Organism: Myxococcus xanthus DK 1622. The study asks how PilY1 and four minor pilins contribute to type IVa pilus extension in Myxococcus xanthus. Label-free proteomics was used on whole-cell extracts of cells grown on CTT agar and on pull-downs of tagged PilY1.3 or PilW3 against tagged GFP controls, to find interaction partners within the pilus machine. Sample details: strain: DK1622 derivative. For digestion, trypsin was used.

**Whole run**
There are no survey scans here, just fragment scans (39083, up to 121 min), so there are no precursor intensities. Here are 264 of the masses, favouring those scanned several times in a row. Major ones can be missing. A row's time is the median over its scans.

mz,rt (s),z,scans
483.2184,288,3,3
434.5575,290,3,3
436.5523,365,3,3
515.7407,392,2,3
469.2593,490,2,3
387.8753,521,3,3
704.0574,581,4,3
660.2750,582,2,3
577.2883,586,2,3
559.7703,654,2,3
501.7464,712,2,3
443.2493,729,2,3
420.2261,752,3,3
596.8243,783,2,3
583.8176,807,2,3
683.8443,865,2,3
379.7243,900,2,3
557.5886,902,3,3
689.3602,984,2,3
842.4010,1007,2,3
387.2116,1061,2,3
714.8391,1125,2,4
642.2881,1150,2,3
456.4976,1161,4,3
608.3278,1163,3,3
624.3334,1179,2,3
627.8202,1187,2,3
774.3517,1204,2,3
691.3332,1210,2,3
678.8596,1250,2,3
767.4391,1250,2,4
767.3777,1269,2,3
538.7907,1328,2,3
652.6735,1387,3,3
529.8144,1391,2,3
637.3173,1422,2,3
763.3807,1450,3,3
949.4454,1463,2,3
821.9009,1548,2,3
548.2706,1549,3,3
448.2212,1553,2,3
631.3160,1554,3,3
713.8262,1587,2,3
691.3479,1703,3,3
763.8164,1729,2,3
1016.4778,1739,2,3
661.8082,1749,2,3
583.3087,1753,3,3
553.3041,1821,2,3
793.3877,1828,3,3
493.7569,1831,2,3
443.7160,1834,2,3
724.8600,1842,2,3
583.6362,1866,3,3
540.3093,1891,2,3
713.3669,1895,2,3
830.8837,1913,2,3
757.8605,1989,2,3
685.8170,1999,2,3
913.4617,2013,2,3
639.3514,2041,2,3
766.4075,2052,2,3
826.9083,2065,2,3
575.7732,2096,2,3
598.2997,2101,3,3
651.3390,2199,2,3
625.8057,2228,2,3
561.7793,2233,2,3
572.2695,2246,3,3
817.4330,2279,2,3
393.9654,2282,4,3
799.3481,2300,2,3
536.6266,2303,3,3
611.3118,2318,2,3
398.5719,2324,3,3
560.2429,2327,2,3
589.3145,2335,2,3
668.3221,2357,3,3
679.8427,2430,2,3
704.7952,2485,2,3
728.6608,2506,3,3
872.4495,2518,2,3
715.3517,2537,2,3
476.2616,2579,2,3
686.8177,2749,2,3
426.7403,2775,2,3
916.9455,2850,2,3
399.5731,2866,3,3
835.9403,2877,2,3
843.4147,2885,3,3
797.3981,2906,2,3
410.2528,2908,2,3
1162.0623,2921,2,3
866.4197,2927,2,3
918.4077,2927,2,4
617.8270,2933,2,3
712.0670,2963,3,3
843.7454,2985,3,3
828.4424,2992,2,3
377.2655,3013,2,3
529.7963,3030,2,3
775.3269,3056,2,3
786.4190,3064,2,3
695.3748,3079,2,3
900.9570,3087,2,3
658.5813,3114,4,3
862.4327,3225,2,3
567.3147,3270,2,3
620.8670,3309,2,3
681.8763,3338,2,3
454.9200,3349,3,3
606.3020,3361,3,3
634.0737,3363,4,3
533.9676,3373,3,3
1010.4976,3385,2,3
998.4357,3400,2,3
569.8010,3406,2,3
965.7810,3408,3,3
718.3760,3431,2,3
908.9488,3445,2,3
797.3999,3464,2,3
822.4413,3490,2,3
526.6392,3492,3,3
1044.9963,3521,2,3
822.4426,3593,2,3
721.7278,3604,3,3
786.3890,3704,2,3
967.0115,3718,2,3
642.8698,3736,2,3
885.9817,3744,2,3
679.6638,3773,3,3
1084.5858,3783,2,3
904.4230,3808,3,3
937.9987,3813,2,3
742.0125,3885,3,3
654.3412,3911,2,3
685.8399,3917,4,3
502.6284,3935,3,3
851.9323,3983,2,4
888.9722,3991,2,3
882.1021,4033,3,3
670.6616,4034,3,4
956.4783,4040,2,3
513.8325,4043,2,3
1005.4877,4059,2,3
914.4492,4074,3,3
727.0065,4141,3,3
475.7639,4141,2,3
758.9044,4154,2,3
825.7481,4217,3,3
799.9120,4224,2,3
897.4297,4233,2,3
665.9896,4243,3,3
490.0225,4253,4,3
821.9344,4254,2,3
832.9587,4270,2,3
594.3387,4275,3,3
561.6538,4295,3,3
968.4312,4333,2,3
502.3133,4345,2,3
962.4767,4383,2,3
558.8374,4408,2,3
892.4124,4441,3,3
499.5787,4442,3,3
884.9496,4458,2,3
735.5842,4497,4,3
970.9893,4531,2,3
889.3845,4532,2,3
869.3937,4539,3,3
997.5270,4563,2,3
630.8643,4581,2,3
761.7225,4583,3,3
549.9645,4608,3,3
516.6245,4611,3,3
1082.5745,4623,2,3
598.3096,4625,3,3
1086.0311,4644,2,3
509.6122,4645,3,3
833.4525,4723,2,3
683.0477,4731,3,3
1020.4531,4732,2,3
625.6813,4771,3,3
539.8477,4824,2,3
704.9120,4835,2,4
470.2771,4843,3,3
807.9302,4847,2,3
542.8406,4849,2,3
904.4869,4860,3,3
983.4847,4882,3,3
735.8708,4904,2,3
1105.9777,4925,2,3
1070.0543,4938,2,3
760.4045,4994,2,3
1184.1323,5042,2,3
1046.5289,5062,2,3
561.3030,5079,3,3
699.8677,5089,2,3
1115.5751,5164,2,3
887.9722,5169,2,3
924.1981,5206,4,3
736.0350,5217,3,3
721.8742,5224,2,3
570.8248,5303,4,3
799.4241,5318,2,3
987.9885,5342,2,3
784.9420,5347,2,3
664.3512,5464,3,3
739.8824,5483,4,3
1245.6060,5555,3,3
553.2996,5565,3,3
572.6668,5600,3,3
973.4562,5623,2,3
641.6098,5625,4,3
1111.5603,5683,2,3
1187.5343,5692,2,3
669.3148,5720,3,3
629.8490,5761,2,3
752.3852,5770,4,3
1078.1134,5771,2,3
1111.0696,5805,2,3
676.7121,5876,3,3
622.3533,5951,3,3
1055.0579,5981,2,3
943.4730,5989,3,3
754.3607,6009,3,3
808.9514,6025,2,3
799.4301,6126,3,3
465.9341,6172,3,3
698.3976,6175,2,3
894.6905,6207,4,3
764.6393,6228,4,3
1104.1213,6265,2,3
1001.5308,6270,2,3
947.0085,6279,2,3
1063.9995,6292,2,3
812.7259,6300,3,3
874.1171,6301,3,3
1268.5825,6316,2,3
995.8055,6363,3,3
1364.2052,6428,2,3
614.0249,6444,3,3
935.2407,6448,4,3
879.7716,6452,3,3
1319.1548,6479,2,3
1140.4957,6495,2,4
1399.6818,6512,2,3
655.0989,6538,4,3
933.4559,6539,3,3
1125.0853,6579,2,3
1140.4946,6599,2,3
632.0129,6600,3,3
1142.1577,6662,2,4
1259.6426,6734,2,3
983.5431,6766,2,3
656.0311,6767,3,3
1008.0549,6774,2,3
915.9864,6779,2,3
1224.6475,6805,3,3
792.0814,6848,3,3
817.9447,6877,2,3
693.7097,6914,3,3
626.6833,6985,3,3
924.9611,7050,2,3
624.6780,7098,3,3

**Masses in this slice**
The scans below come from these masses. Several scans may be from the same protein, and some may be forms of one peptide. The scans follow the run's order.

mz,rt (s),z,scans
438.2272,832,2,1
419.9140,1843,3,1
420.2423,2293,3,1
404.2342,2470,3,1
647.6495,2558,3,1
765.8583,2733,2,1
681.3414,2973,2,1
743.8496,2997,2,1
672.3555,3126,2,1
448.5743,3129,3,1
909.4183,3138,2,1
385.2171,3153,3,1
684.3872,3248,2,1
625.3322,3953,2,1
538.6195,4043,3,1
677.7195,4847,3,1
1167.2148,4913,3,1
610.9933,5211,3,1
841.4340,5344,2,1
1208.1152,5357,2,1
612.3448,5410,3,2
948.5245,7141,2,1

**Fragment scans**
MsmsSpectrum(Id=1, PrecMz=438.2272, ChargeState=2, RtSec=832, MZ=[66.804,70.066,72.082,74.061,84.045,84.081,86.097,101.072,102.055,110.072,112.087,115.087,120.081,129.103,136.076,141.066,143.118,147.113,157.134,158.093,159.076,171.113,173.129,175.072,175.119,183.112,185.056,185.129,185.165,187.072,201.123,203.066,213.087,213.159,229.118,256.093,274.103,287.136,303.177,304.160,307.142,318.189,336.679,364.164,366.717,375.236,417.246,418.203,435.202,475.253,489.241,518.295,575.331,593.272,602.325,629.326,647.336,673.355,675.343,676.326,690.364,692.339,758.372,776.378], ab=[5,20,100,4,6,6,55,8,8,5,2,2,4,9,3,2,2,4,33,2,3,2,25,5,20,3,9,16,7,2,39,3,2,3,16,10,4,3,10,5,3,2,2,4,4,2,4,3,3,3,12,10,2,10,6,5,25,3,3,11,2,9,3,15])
Interpretation: VEETLER
Probability correct: 99%
Alternatives: n/a
Peak assignments: 72.08 (imm V); 86.10 (imm L/I); 201.12 (a2); 647.34 (y5); 175.12 (y1); 229.12 (b2); 776.38 (y6); 518.30 (y4); 102.06 (imm E); 84.05 (imm E-H2O); 304.16 (y2); 629.33 (y5-H2O); 417.25 (y3); 74.06 (imm T); 758.37 (y6-H2O); 287.14 (y2-NH3); 158.09 (y1-NH3); 112.09 (imm R-NH3)

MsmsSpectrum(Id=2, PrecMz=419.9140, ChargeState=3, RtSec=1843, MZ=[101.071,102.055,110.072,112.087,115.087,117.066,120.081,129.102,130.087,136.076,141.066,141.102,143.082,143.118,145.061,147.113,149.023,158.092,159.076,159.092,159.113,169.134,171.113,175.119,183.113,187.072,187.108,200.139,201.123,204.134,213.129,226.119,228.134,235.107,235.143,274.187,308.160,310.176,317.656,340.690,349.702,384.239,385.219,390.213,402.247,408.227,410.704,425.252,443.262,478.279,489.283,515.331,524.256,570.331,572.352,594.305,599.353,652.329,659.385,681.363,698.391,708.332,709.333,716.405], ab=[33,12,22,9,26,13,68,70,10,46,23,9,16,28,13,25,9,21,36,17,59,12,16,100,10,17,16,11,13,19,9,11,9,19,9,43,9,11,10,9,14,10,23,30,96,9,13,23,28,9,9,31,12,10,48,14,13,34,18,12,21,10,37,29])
Interpretation: KNLSVGSGLQVR
Probability correct: 99%
Alternatives: n/a
Peak assignments: 175.12 (y1); 402.25 (y3); 572.35 (y5); 274.19 (y2); 101.07 (imm Q); 515.33 (y4); 716.41 (y7); 443.26 (b4); 385.22 (y3-NH3); 425.25 (b4-H2O); 698.39 (y7-H2O); 158.09 (y1-NH3); 659.39 (y6); 349.70 (y7-H2O++); 599.35 (b6); 226.12 (b2-NH3); 384.24 (y3-H2O); 112.09 (imm R-NH3); 213.13 (b4-H2O++)

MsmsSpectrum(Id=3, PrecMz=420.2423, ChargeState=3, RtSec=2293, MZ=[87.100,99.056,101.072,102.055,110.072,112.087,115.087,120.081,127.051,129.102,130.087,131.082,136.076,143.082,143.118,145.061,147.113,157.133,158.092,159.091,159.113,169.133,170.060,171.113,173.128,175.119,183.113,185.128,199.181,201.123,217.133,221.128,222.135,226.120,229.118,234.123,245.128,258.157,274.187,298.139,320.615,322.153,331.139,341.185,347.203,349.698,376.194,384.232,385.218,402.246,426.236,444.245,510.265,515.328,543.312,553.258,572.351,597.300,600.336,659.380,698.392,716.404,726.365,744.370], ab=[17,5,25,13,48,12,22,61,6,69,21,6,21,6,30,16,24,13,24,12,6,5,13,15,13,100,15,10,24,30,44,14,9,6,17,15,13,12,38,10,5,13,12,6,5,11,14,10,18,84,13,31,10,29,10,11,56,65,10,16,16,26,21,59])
Compared with scan 2, the neutral mass is about 0.98 Da heavier. The peaks in common include scan 2's y1, y2, y3, y4, y5, y6 and y7. Shifted by that mass: that scan's b4 to 444.25, b6 to 600.34.
Interpretation: KN(+0.98)LSVGSGLQVR
Probability correct: 90%
Alternatives: n/a
Peak assignments: 175.12 (y1); 402.25 (y3); 572.35 (y5); 274.19 (y2); 444.25 (b4); 515.33 (y4); 716.40 (y7); 101.07 (imm Q); 158.09 (y1-NH3); 385.22 (y3-NH3); 659.38 (y6); 698.39 (y7-H2O); 426.24 (b4-H2O); 112.09 (imm R-NH3); 349.70 (y7-H2O++); 600.34 (b6); 543.31 (b5); 384.23 (y3-H2O); 226.12 (b2-H2O)

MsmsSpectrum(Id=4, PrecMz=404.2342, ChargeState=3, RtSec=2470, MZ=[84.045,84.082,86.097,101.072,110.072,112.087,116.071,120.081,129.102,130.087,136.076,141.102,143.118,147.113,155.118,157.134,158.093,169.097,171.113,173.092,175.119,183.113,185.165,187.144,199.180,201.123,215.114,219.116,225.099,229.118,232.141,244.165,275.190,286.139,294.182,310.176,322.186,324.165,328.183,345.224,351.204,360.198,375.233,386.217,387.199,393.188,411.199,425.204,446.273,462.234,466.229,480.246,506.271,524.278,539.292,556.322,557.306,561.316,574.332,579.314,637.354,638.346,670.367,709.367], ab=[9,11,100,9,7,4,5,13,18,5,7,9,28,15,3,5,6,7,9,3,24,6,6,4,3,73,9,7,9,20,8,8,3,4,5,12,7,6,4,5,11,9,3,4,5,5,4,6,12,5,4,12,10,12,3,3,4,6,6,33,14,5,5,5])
Interpretation: SHVSLIQTIGR
Probability correct: 99%
Alternatives: n/a
Peak assignments: 86.10 (imm L/I); 175.12 (y1); 446.27 (y4); 524.28 (b5); 506.27 (b5-H2O); 84.05 (imm Q-NH3); 101.07 (imm Q); 215.11 (y2-NH3); 225.10 (b2); 232.14 (y2); 110.07 (imm H); 574.33 (y5); 158.09 (y1-NH3); 324.17 (b3); 393.19 (b4-H2O); 345.22 (y3); 411.20 (b4); 557.31 (y5-NH3); 112.09 (imm R-NH3); 556.32 (y5-H2O)

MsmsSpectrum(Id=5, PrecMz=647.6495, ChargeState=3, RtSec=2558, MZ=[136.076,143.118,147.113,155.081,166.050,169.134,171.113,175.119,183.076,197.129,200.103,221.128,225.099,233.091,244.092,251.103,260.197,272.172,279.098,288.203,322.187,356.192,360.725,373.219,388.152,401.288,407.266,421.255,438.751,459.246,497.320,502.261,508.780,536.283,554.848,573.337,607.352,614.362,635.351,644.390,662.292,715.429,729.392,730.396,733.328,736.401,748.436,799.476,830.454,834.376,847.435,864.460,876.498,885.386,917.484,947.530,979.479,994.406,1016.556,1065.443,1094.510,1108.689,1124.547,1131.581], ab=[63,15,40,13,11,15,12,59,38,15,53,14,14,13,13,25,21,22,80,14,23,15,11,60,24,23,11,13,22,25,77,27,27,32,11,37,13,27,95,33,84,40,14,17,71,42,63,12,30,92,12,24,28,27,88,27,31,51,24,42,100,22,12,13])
Interpretation: LAHVDVLQAC(+57.02)TAC(+57.02)EPTR
Probability correct: 99%
Alternatives: n/a
Peak assignments: 635.35 (b6); 834.38 (y7); 662.29 (y5); 733.33 (y6); 748.44 (b7); 373.22 (y3); 175.12 (y1); 994.41 (y8); 1065.44 (y9); 536.28 (b5); 876.50 (b8); 502.26 (y4); 947.53 (b9); 322.19 (b3); 438.75 (b8++); 356.19 (y3-NH3); 607.35 (a6); 421.26 (b4)
Likely interfering peptide: YDVSDAFPKPR/2 at m/z 647.83, with 272.17 (y2); 279.10 (b2); 497.32 (y4); 644.39 (y5); 715.43 (y6); 830.45 (y7); 917.48 (y8); 1016.56 (y9); 1131.58 (y10)

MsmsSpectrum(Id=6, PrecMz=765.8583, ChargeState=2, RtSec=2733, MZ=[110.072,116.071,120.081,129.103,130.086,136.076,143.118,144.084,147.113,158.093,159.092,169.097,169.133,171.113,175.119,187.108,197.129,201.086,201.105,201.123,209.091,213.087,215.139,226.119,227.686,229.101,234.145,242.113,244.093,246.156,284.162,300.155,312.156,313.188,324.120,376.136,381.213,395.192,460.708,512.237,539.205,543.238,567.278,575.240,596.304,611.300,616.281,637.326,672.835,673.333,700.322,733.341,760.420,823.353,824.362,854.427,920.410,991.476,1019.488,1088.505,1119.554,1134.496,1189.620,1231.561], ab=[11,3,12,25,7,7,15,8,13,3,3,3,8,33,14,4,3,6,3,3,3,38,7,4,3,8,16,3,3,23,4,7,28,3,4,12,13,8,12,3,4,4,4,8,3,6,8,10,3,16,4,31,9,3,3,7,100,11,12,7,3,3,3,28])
Interpretation: VAEPDVPGEEFDAR
Probability correct: 99%
Alternatives: n/a
Peak assignments: 920.41 (y8); 213.09 (int(PD)); 171.11 (b2); 312.16 (int(PDV)); 1231.56 (y11); 246.16 (y2); 143.12 (a2); 175.12 (y1); 460.71 (y8++); 1019.49 (y9); 120.08 (imm F); 616.28 (y11++); 169.13 (int(VP-CO)); 300.16 (b3); 611.30 (b6); 201.09 (int(AE)); 824.36 (y7 iso1); 512.24 (b5); 823.35 (y7); 158.09 (y1-NH3); 197.13 (int(VP)); 1134.50 (y10)

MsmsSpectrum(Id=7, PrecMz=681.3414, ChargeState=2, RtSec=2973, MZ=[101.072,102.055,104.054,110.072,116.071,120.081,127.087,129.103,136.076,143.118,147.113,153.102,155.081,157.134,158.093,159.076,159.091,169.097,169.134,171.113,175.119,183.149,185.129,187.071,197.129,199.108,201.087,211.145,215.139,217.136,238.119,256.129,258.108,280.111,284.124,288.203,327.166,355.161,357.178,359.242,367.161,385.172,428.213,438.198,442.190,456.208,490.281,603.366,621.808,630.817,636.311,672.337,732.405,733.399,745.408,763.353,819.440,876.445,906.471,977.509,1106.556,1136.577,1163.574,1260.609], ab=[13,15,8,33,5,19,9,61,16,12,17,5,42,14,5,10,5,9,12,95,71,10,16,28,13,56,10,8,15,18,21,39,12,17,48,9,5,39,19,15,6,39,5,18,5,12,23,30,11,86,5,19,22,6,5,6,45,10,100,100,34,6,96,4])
Interpretation: TPGEASSELMAIR
Probability correct: 99%
Alternatives: n/a
Peak assignments: 906.47 (y8); 977.51 (y9); 1163.57 (y11); 171.11 (a2); 630.82 (y12++); 175.12 (y1); 199.11 (b2); 284.12 (int(PGE)); 819.44 (y7); 155.08 (int(PG)); 355.16 (int(PGEA)); 256.13 (b3); 385.17 (b4); 1106.56 (y10); 603.37 (y5); 187.07 (int(GE)); 490.28 (y4); 732.41 (y6); 238.12 (b3-H2O); 357.18 (a4); 672.34 (parent-H2O++); 438.20 (b5-H2O); 185.13 (int(AI)); 359.24 (y3); 102.06 (imm E); 157.13 (int(AI-CO)); 258.11 (int(GEA)); 456.21 (b5); 621.81 (y12-H2O++); 201.09 (int(EA)); 159.08 (int(AS)); 288.20 (y2); 127.09 (int(PG-CO)); 104.05 (imm M); 367.16 (b4-H2O); 428.21 (a5); 442.19 (int(PGEAS)); 158.09 (y1-NH3)

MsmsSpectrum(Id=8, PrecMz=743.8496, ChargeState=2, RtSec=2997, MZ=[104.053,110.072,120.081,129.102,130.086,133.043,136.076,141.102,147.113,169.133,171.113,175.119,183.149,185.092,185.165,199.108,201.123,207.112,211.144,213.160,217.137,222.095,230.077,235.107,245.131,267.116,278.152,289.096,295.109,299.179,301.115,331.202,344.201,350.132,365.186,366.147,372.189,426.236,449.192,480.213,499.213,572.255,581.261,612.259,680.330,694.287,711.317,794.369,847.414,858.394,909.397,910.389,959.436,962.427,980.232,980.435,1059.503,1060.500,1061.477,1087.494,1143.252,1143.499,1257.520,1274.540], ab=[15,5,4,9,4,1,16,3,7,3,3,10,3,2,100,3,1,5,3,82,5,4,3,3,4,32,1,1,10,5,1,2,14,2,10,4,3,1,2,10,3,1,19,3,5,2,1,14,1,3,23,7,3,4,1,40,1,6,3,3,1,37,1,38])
Interpretation: VIMYADNVTDSMK
Probability correct: 99%
Alternatives: n/a
Peak assignments: 185.17 (a2); 213.16 (b2); 980.44 (y9); 1274.54 (y11); 1143.50 (y10); 267.12 (int(MY-CO)); 909.40 (y8); 581.26 (y5); 136.08 (imm Y); 104.05 (imm M); 794.37 (y7); 344.20 (b3); 365.19 (y3); 295.11 (int(MY)); 480.21 (y4); 129.10 (y1-H2O); 147.11 (y1); 217.14 (int(IM-CO)); 207.11 (int(YA-CO)); 680.33 (y6); 366.15 (int(MYA)); 130.09 (y1-NH3); 245.13 (int(IM)); 962.43 (y9-H2O); 235.11 (int(YA)); 230.08 (int(DN)); 350.13 (int(YAD)); 201.12 (int(VT)); 301.12 (int(ADN)); 1257.52 (y11-NH3); 278.15 (y2); 572.26 (y10++)

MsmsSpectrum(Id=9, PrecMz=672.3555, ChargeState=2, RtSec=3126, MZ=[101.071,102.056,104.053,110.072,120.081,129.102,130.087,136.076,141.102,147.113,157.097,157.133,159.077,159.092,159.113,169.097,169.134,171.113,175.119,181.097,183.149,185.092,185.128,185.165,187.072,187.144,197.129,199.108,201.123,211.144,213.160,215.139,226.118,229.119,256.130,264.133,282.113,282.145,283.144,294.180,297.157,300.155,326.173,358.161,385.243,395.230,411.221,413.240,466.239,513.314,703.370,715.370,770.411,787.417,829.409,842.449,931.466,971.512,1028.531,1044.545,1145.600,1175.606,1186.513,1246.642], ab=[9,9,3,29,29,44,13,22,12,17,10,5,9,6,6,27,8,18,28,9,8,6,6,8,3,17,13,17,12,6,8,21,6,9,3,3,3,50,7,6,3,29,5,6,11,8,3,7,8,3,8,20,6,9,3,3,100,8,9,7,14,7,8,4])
Interpretation: PTTLPMSAVEAAR
Probability correct: 85%
Alternatives: something else, probability 15%
Peak assignments: 931.47 (y9); 282.15 (b3-H2O); 300.16 (b3); 175.12 (y1); 171.11 (a2); 199.11 (b2); 1145.60 (y11); 385.24 (a4); 102.06 (imm E); 181.10 (b2-H2O); 395.23 (b4-H2O); 703.37 (y7); 466.24 (y9++); 413.24 (b4); 1044.55 (y10); 1246.64 (y12); 104.05 (imm M)

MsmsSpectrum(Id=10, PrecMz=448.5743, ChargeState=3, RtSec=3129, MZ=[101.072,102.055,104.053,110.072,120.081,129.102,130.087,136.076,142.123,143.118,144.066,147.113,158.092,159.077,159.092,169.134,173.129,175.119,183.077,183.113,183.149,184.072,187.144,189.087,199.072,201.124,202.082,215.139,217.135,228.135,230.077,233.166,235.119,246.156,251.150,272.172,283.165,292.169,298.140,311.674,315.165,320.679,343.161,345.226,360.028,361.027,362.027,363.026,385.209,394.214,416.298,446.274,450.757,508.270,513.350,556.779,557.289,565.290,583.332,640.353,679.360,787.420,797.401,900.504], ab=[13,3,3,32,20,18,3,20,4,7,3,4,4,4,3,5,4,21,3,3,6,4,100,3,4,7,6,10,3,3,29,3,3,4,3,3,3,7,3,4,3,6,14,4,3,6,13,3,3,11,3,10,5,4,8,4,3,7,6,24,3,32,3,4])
Interpretation: TLNDIFGHTVAR
Probability correct: 99%
Alternatives: n/a
Peak assignments: 187.14 (a2); 787.42 (y7); 110.07 (imm H); 230.08 (int(ND)); 640.35 (y6); 175.12 (y1); 120.08 (imm F); 343.16 (int(LND)); 394.21 (y7++); 215.14 (b2); 446.27 (y4); 201.12 (int(TV)); 292.17 (y5++); 565.29 (y10++); 583.33 (y5); 202.08 (int(ND-CO)); 320.68 (y6++); 450.76 (y8++); 900.50 (y8); 311.67 (y6-H2O++); 158.09 (y1-NH3); 556.78 (y10-NH3++); 345.23 (y3); 246.16 (y2); 508.27 (y9++); 173.13 (int(TV-CO)); 183.11 (int(TV-H2O)); 283.17 (y5-H2O++); 228.14 (int(LN)); 557.29 (b5); 385.21 (y7-H2O++)

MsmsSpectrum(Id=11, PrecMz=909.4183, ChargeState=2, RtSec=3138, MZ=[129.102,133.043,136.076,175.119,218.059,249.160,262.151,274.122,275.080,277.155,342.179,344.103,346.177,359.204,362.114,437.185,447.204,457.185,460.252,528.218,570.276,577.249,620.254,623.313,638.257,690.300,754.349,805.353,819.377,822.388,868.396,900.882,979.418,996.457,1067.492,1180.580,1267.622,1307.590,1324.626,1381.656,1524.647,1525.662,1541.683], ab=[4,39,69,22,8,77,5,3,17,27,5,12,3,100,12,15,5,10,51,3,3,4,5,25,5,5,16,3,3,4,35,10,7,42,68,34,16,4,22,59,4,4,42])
Interpretation: YLC(+57.02)GGSLAQNMYTPSR
Probability correct: 99%
Alternatives: n/a
Peak assignments: 359.20 (y3); 249.16 (a2); 136.08 (imm Y); 1067.49 (y9); 1381.66 (y13); 460.25 (y4); 1541.68 (y14); 996.46 (y8); 133.04 (imm C(cam)); 868.40 (y7); 1180.58 (y10); 277.16 (b2); 623.31 (y5); 1324.63 (y12); 175.12 (y1); 275.08 (int(C(+57.02)GG)); 1267.62 (y11); 754.35 (y6); 437.19 (b3); 362.11 (int(C(+57.02)GGS)); 218.06 (int(C(+57.02)G)); 979.42 (y8-NH3); 638.26 (b6); 342.18 (y3-NH3); 262.15 (y2); 620.25 (b6-H2O); 1525.66 (y14-NH3 iso1); 1307.59 (y12-NH3); 1524.65 (y14-NH3); 822.39 (b8); 819.38 (y15-NH3++); 274.12 (int(LC(+57.02)))

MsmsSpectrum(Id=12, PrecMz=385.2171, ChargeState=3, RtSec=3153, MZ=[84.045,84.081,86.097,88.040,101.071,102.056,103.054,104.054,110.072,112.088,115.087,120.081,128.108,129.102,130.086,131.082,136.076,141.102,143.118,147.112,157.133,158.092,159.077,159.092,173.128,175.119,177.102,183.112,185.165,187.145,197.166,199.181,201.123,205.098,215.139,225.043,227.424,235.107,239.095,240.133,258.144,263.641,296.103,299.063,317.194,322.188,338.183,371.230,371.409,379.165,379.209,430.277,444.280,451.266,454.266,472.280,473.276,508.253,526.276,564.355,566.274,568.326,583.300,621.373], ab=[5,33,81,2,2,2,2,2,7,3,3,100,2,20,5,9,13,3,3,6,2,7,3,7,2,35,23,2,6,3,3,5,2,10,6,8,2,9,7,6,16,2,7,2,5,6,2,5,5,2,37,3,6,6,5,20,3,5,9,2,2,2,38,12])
Interpretation: KETLVGFGFR
Probability correct: 98%
Alternatives: n/a
Peak assignments: 120.08 (imm F); 86.10 (imm L/I); 583.30 (y5); 379.21 (y3); 175.12 (y1); 84.08 (imm K-NH3); 177.10 (int(GF-CO)); 472.28 (b4); 258.14 (b2); 205.10 (int(GF)); 526.28 (y4); 158.09 (y1-NH3); 322.19 (y2); 215.14 (int(TL)); 240.13 (b2-H2O); 444.28 (a4); 84.05 (imm E-H2O); 454.27 (b4-H2O); 371.23 (int(TLVG)); 187.15 (int(TL-CO)); 112.09 (imm R-NH3); 102.06 (imm E); 263.64 (y4++); 566.27 (y5-NH3)

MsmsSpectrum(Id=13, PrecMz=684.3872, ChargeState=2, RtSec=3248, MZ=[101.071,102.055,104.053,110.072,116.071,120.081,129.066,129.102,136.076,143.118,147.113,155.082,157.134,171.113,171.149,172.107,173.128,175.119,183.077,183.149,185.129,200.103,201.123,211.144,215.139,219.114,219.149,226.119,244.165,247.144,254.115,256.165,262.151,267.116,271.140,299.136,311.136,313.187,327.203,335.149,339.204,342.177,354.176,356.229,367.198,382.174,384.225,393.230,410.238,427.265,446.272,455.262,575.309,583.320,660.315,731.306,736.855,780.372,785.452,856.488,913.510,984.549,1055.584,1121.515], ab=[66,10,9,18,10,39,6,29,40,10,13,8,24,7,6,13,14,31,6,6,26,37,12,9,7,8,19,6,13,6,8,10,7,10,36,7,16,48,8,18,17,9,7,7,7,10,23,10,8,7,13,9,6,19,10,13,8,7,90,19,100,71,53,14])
Interpretation: LAQAAGAPLEALSR
Probability correct: 99%
Alternatives: n/a
Peak assignments: 913.51 (y9); 785.45 (y7); 984.55 (y10); 101.07 (imm Q); 1055.58 (y11); 313.19 (b3); 200.10 (int(AQ)); 271.14 (int(AQA)); 175.12 (y1); 185.13 (b2); 157.13 (a2); 384.23 (b4); 856.49 (y8); 583.32 (b7); 339.20 (int(GAPL)); 173.13 (int(LS-CO)); 446.27 (y4); 172.11 (int(AQ-CO)); 201.12 (int(LS)); 393.23 (y7++); 102.06 (imm E); 211.14 (int(PL)); 342.18 (int(AQAA)); 455.26 (b5); 262.15 (y2); 356.23 (a4); 367.20 (b4-NH3); 427.27 (a5); 575.31 (y5); 183.15 (int(PL-CO)); 129.07 (int(AG)); 226.12 (int(GAP))

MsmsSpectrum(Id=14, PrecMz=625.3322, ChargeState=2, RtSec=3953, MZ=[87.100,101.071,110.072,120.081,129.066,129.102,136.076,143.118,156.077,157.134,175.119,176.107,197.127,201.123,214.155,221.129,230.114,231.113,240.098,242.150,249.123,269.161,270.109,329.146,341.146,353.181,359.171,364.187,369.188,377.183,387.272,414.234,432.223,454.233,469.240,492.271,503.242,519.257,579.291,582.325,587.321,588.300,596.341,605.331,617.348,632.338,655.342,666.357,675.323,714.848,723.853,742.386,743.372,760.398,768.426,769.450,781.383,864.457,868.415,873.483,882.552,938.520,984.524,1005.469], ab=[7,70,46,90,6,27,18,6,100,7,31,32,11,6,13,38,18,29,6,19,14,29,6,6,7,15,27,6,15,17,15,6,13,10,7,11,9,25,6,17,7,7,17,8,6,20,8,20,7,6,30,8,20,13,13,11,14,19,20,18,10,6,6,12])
Interpretation: FTQIQLSYLH
Probability correct: 50%
Alternatives: FTQLQLSYLH, probability 50%
The sequence fits with Ile and with Leu.
Peak assignments (first sequence): 156.08 (y1); 120.08 (imm F); 101.07 (imm Q); 110.07 (imm H); 221.13 (a2); 269.16 (y2); 231.11 (b2-H2O); 359.17 (b3-H2O); 519.26 (y4); 743.37 (y6-NH3); 632.34 (y5); 242.15 (int(QI)); 873.48 (y7); 136.08 (imm Y); 230.11 (int(TQ)); 377.18 (b3); 249.12 (b2); 760.40 (y6); 214.16 (int(QI-CO)); 432.22 (y3); 492.27 (y8-H2O++); 742.39 (y6-H2O); 984.52 (y8-NH3); 364.19 (int(LSY)); 201.12 (int(LS))

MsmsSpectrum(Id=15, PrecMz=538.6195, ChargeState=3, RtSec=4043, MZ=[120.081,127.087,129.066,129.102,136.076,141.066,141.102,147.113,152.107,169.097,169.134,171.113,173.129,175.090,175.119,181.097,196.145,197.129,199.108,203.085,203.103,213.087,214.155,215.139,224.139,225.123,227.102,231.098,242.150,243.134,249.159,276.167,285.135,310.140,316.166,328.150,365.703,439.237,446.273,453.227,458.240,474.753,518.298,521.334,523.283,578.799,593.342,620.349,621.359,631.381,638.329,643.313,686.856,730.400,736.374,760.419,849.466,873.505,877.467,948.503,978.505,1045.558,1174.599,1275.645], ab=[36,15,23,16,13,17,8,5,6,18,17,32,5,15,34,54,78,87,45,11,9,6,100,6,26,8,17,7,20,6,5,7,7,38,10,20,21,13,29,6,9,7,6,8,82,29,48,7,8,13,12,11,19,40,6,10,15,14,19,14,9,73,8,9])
Interpretation: QLPTEPAFHFSALR
Probability correct: 99%
Alternatives: n/a
Peak assignments: 214.16 (a2); 523.28 (y9++); 1045.56 (y9); 181.10 (int(PT-H2O)); 593.34 (y5); 199.11 (int(PT)); 730.40 (y6); 310.14 (int(PTE-H2O)); 120.08 (imm F); 175.12 (y1); 171.11 (int(PT-CO)); 578.80 (y10-H2O++); 446.27 (y4); 224.14 (b2-H2O); 365.70 (y6++); 328.15 (int(PTE)); 242.15 (b2); 877.47 (y7); 686.86 (y12++); 169.10 (int(PA)); 227.10 (int(EP)); 948.50 (y8); 439.24 (y7++); 638.33 (y11++); 643.31 (int(PTEPAF)); 316.17 (int(PAF)); 203.10 (int(TE-CO)); 1275.65 (y11); 458.24 (y12+++); 141.10 (int(PA-CO)); 1174.60 (y10); 225.12 (b2-NH3); 231.10 (int(TE)); 285.14 (int(FH)); 474.75 (y8++); 453.23 (int(PAFH)); 213.09 (int(TE-H2O))

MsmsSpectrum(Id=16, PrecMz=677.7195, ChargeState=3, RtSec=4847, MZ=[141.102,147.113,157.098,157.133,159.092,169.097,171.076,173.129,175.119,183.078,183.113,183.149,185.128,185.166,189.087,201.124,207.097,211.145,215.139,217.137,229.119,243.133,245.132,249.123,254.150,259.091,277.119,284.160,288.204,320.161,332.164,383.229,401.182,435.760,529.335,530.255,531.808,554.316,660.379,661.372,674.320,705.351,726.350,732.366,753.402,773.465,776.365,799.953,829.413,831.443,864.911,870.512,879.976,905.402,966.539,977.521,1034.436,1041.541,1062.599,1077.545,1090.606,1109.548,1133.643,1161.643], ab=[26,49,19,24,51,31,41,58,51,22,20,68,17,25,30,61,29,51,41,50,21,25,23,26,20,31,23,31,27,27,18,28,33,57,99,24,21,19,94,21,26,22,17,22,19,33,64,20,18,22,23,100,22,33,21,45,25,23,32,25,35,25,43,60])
Interpretation: VGYLARPYGLAPIMPSVVK
Probability correct: 99%
Alternatives: n/a
Peak assignments: 870.51 (y8); 529.34 (y5); 660.38 (b6); 1161.64 (b11); 173.13 (y3++); 435.76 (y8++); 147.11 (y1); 977.52 (b9); 1133.64 (a11); 1090.61 (b10); 773.47 (y7); 284.16 (int(PSV)); 383.23 (int(PSVV)); 320.16 (b3); 966.54 (y18++); 799.95 (y15++); 157.10 (b2)

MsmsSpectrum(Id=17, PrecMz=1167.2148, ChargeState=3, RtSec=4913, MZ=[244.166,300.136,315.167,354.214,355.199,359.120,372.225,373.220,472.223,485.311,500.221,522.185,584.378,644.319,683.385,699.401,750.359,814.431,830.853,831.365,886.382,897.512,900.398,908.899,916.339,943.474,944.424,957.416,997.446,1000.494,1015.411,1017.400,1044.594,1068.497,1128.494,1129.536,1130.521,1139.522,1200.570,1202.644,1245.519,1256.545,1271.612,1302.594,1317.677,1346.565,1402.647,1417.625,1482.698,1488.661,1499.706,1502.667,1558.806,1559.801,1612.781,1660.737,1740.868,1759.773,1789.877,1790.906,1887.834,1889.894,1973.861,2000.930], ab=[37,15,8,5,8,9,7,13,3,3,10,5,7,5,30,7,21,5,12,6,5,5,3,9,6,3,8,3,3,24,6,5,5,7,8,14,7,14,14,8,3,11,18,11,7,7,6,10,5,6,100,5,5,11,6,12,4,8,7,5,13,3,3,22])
Interpretation: SNITDLSEHAAYDAGDVGALPMAAEGEDDVLQPK
Probability correct: 99%
Alternatives: n/a
Peak assignments: 1499.71 (y14); 244.17 (y2); 1000.49 (y9); 2000.93 (b20); 750.36 (y14++); 1271.61 (y12); 300.14 (int(PMA)); 1129.54 (y10); 1139.52 (b11); 1200.57 (y11); 1887.83 (b19); 1660.74 (b16); 830.85 (b16++); 1302.59 (b12); 1417.63 (b13); 500.22 (int(PMAAE)); 908.90 (b18++); 359.12 (int(DAGD)); 355.20 (y3-NH3); 944.42 (b19++); 1759.77 (b17); 315.17 (b3); 372.23 (y3); 1068.50 (b10); 584.38 (y5); 699.40 (y6); 1612.78 (y15); 1402.65 (y13); 1488.66 (b14); 814.43 (y7); 354.21 (y3-H2O); 644.32 (b6); 1482.70 (y14-NH3); 1740.87 (y17); 997.45 (b9); 943.47 (y8); 900.40 (b18-NH3++); 485.31 (y4)

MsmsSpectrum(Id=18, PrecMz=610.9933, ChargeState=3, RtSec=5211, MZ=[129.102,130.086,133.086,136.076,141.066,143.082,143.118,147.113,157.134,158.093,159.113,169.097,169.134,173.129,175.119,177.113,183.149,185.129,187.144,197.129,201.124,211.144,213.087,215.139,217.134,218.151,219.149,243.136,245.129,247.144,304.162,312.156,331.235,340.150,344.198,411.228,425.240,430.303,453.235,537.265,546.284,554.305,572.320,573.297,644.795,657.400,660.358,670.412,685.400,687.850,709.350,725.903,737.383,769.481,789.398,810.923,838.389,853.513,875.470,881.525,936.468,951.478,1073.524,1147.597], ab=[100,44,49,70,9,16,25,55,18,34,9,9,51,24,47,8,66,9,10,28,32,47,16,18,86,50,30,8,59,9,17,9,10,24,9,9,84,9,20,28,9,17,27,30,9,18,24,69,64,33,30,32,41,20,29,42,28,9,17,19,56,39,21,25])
Interpretation: LPFVTSLHFEN(+0.98)DVLAK
Probability correct: 95%
Alternatives: n/a
Peak assignments: 129.10 (y1-H2O); 183.15 (a2); 936.47 (y8); 147.11 (y1); 218.15 (y2); 211.14 (b2); 130.09 (y1-NH3); 810.92 (y14++); 737.38 (y13++); 687.85 (y12++); 201.12 (y2-NH3); 573.30 (y15+++); 789.40 (y7); 537.27 (y9++); 660.36 (y6); 1073.52 (y9); 331.24 (y3); 344.20 (int(PFV)); 430.30 (y4)

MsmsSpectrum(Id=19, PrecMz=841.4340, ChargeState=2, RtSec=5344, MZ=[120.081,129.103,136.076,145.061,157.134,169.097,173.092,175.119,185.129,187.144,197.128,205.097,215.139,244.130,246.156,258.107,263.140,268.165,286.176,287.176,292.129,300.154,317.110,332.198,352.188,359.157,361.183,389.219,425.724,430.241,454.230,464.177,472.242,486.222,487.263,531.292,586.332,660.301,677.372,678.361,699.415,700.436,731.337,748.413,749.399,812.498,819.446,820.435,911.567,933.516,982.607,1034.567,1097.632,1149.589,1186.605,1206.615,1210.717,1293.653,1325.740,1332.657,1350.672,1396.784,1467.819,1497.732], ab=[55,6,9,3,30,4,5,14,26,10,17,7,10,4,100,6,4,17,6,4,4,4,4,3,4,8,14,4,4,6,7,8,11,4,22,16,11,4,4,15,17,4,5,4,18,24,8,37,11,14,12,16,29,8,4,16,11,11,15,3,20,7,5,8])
Interpretation: ALFGSGDTIAAFGLN(+0.98)AR
Probability correct: 99%
Alternatives: n/a
Peak assignments: 246.16 (y2); 120.08 (imm F); 820.44 (y8); 157.13 (a2); 185.13 (b2); 1350.67 (y14); 749.40 (y7); 268.17 (int(TIA-H2O)); 197.13 (int(TI-H2O)); 1034.57 (y10); 1206.62 (y12); 531.29 (y5); 678.36 (y6); 175.12 (y1); 361.18 (y3); 933.52 (y9); 1293.65 (y13); 215.14 (int(TI)); 187.14 (int(TI-CO)); 1149.59 (y11); 1497.73 (y15); 205.10 (int(FG)); 286.18 (int(TIA)); 731.34 (b8-H2O); 317.11 (int(GSGD)); 300.15 (int(LN(+0.98)A)); 292.13 (int(FGS)); 389.22 (b4); 145.06 (int(GS)); 332.20 (b3); 1332.66 (y14-H2O)

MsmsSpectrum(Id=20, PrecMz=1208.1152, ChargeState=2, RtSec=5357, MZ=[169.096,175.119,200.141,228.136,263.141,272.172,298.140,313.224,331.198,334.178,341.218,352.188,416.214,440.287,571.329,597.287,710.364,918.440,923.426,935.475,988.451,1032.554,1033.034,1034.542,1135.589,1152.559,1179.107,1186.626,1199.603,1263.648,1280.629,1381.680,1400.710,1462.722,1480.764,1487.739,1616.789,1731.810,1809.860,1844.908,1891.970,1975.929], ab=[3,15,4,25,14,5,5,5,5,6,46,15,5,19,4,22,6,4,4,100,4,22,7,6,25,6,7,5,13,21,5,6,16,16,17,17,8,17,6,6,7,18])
Interpretation: NLLVMLDESHQTVPQIGAMYR
Probability correct: 99%
Alternatives: n/a
Peak assignments: 935.48 (y8); 341.22 (b3); 1135.59 (y10); 228.14 (b2); 597.29 (y5); 1263.65 (y11); 440.29 (b4); 1975.93 (y17); 1487.74 (y13); 1731.81 (y15); 1480.76 (b13); 1400.71 (y12); 1462.72 (b13-H2O); 175.12 (y1); 1199.60 (parent-NH3++); 1616.79 (y14); 1844.91 (y16); 1381.68 (b12); 1034.54 (y9); 710.36 (y6); 1152.56 (b10); 1280.63 (b11); 313.22 (a3); 918.44 (y8-NH3); 571.33 (b5); 200.14 (a2)

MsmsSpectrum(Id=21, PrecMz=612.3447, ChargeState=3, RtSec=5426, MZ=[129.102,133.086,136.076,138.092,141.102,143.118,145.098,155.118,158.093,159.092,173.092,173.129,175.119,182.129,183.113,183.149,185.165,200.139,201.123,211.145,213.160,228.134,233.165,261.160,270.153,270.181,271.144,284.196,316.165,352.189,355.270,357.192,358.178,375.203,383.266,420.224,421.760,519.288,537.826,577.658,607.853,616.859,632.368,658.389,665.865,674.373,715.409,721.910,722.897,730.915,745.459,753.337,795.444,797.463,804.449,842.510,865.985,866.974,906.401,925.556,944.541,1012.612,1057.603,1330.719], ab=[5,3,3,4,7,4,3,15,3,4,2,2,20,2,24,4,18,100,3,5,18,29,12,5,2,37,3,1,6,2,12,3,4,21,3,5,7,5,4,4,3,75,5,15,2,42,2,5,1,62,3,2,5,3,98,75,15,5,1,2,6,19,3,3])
Interpretation: NLFLDGTLFRPSISVR
Probability correct: 90%
Alternatives: n/a
Peak assignments: 200.14 (a2); 804.45 (y14++); 616.86 (y11++); 730.92 (y13++); 674.37 (y12++); 228.13 (b2); 183.11 (int(SI-H2O)); 375.20 (b3); 175.12 (y1); 658.39 (y6); 233.17 (int(LF-CO)); 944.54 (y8-NH3); 795.44 (y14-H2O++); 261.16 (int(LF)); 721.91 (y13-H2O++); 537.83 (y9++); 358.18 (b3-NH3); 797.46 (y7-NH3); 1330.72 (y12-NH3); 158.09 (y1-NH3); 357.19 (b3-H2O); 201.12 (int(SI)); 607.85 (y11-H2O++); 173.13 (int(SI-CO)); 665.87 (y12-NH3++)

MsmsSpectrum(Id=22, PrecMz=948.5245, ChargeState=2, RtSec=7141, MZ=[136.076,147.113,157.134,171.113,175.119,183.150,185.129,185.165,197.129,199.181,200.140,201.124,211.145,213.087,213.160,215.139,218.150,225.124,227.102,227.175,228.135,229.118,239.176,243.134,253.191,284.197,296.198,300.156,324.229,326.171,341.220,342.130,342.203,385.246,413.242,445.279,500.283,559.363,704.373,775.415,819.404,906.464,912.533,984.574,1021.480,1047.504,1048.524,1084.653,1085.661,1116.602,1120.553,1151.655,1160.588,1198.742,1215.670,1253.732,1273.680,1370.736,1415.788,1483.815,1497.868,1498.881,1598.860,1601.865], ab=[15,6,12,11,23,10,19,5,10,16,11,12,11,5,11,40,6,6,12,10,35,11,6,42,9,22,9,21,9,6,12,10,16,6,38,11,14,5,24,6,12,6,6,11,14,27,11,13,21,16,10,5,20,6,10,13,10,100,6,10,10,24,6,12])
Interpretation: LALDLPLLVEDGFPVER
Probability correct: 99%
Alternatives: n/a
Peak assignments: 1370.74 (y12); 413.24 (b4); 1047.50 (y9); 704.37 (y6); 175.12 (y1); 300.16 (int(ALD)); 1160.59 (y10); 185.13 (b2); 342.20 (int(LDL)); 500.28 (y4); 819.40 (y7); 157.13 (a2); 1483.82 (y13); 1273.68 (y11); 324.23 (int(LPL)); 1598.86 (y14); 326.17 (int(DLP)); 385.25 (a4)

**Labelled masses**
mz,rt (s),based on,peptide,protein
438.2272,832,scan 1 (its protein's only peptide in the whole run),VEETLER,"Hydrolase, haloacid dehalogenase-like family (Q1DGA6) (rests on one peptide)"
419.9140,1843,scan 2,KNLSVGSGLQVR,Outer membrane protein beta-barrel domain-containing protein (Q1CVR0)
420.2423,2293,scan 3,KN(+0.98)LSVGSGLQVR,Outer membrane protein beta-barrel domain-containing protein (Q1CVR0)
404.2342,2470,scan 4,SHVSLIQTIGR,uvrB
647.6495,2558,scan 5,LAHVDVLQAC(+57.02)TAC(+57.02)EPTR,Purine nucleoside phosphorylase (Q84FA5)
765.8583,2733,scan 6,VAEPDVPGEEFDAR,PD-(D/E)XK endonuclease-like domain-containing protein (Q1D938)
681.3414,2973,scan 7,TPGEASSELMAIR,Lipid A deacylase LpxR family protein (Q1D5T4)
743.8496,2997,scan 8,VIMYADNVTDSMK,uvrB
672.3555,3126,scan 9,PTTLPMSAVEAAR,CheW-like domain-containing protein (Q1CZK8)
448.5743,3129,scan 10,TLNDIFGHTVAR,Lipid A deacylase LpxR family protein (Q1D5T4)
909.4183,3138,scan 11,YLC(+57.02)GGSLAQNMYTPSR,Lipid A deacylase LpxR family protein (Q1D5T4)
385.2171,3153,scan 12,KETLVGFGFR,uvrB
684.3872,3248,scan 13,LAQAAGAPLEALSR,Purine nucleoside phosphorylase (Q84FA5)
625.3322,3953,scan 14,FTQIQLSYLH (I or L uncertain),Lipid A deacylase LpxR family protein (Q1D5T4)
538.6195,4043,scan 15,QLPTEPAFHFSALR,Lipid A deacylase LpxR family protein (Q1D5T4)
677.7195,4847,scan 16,VGYLARPYGLAPIMPSVVK,Lipid A deacylase LpxR family protein (Q1D5T4)
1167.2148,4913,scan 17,SNITDLSEHAAYDAGDVGALPMAAEGEDDVLQPK,uvrB
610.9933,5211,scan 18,LPFVTSLHFEN(+0.98)DVLAK,Lipid A deacylase LpxR family protein (Q1D5T4)
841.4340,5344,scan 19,ALFGSGDTIAAFGLN(+0.98)AR,Outer membrane protein beta-barrel domain-containing protein (Q1CVR0)
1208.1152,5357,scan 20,NLLVMLDESHQTVPQIGAMYR,uvrB
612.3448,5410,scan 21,NLFLDGTLFRPSISVR,Lipid A deacylase LpxR family protein (Q1D5T4)
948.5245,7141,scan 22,LALDLPLLVEDGFPVER,PD-(D/E)XK endonuclease-like domain-containing protein (Q1D938)

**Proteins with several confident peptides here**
- Scans 2, 3 and 19: 2 peptides of Outer membrane protein beta-barrel domain-containing protein (MXAN_7407, Q1CVR0). These scans cover residues 92-120 of its 207 residues.
- Scans 4, 8, 12, 17 and 20: 5 peptides of UvrABC system protein B (uvrB, Q1D922). These scans cover residues 331-351, 357-366, 530-540, 549-561 and 590-623 of its 704 residues.
- Scans 5 and 13: 2 peptides of Purine nucleoside phosphorylase (Q84FA5). These scans cover residues 52-65 and 215-231 of its 253 residues.
- Scans 6 and 22: 2 peptides of PD-(D/E)XK endonuclease-like domain-containing protein (MXAN_2616, Q1D938). These scans cover residues 346-362 and 803-816 of its 1079 residues.
- Scans 7, 10, 11, 14, 15, 16, 18 and 21: 8 peptides of Lipid A deacylase LpxR family protein (MXAN_3807, Q1D5T4). These scans cover residues 28-43, 80-95, 163-174, 182-195, 230-248, 255-267, 288-303 and 348-357 of its 357 residues.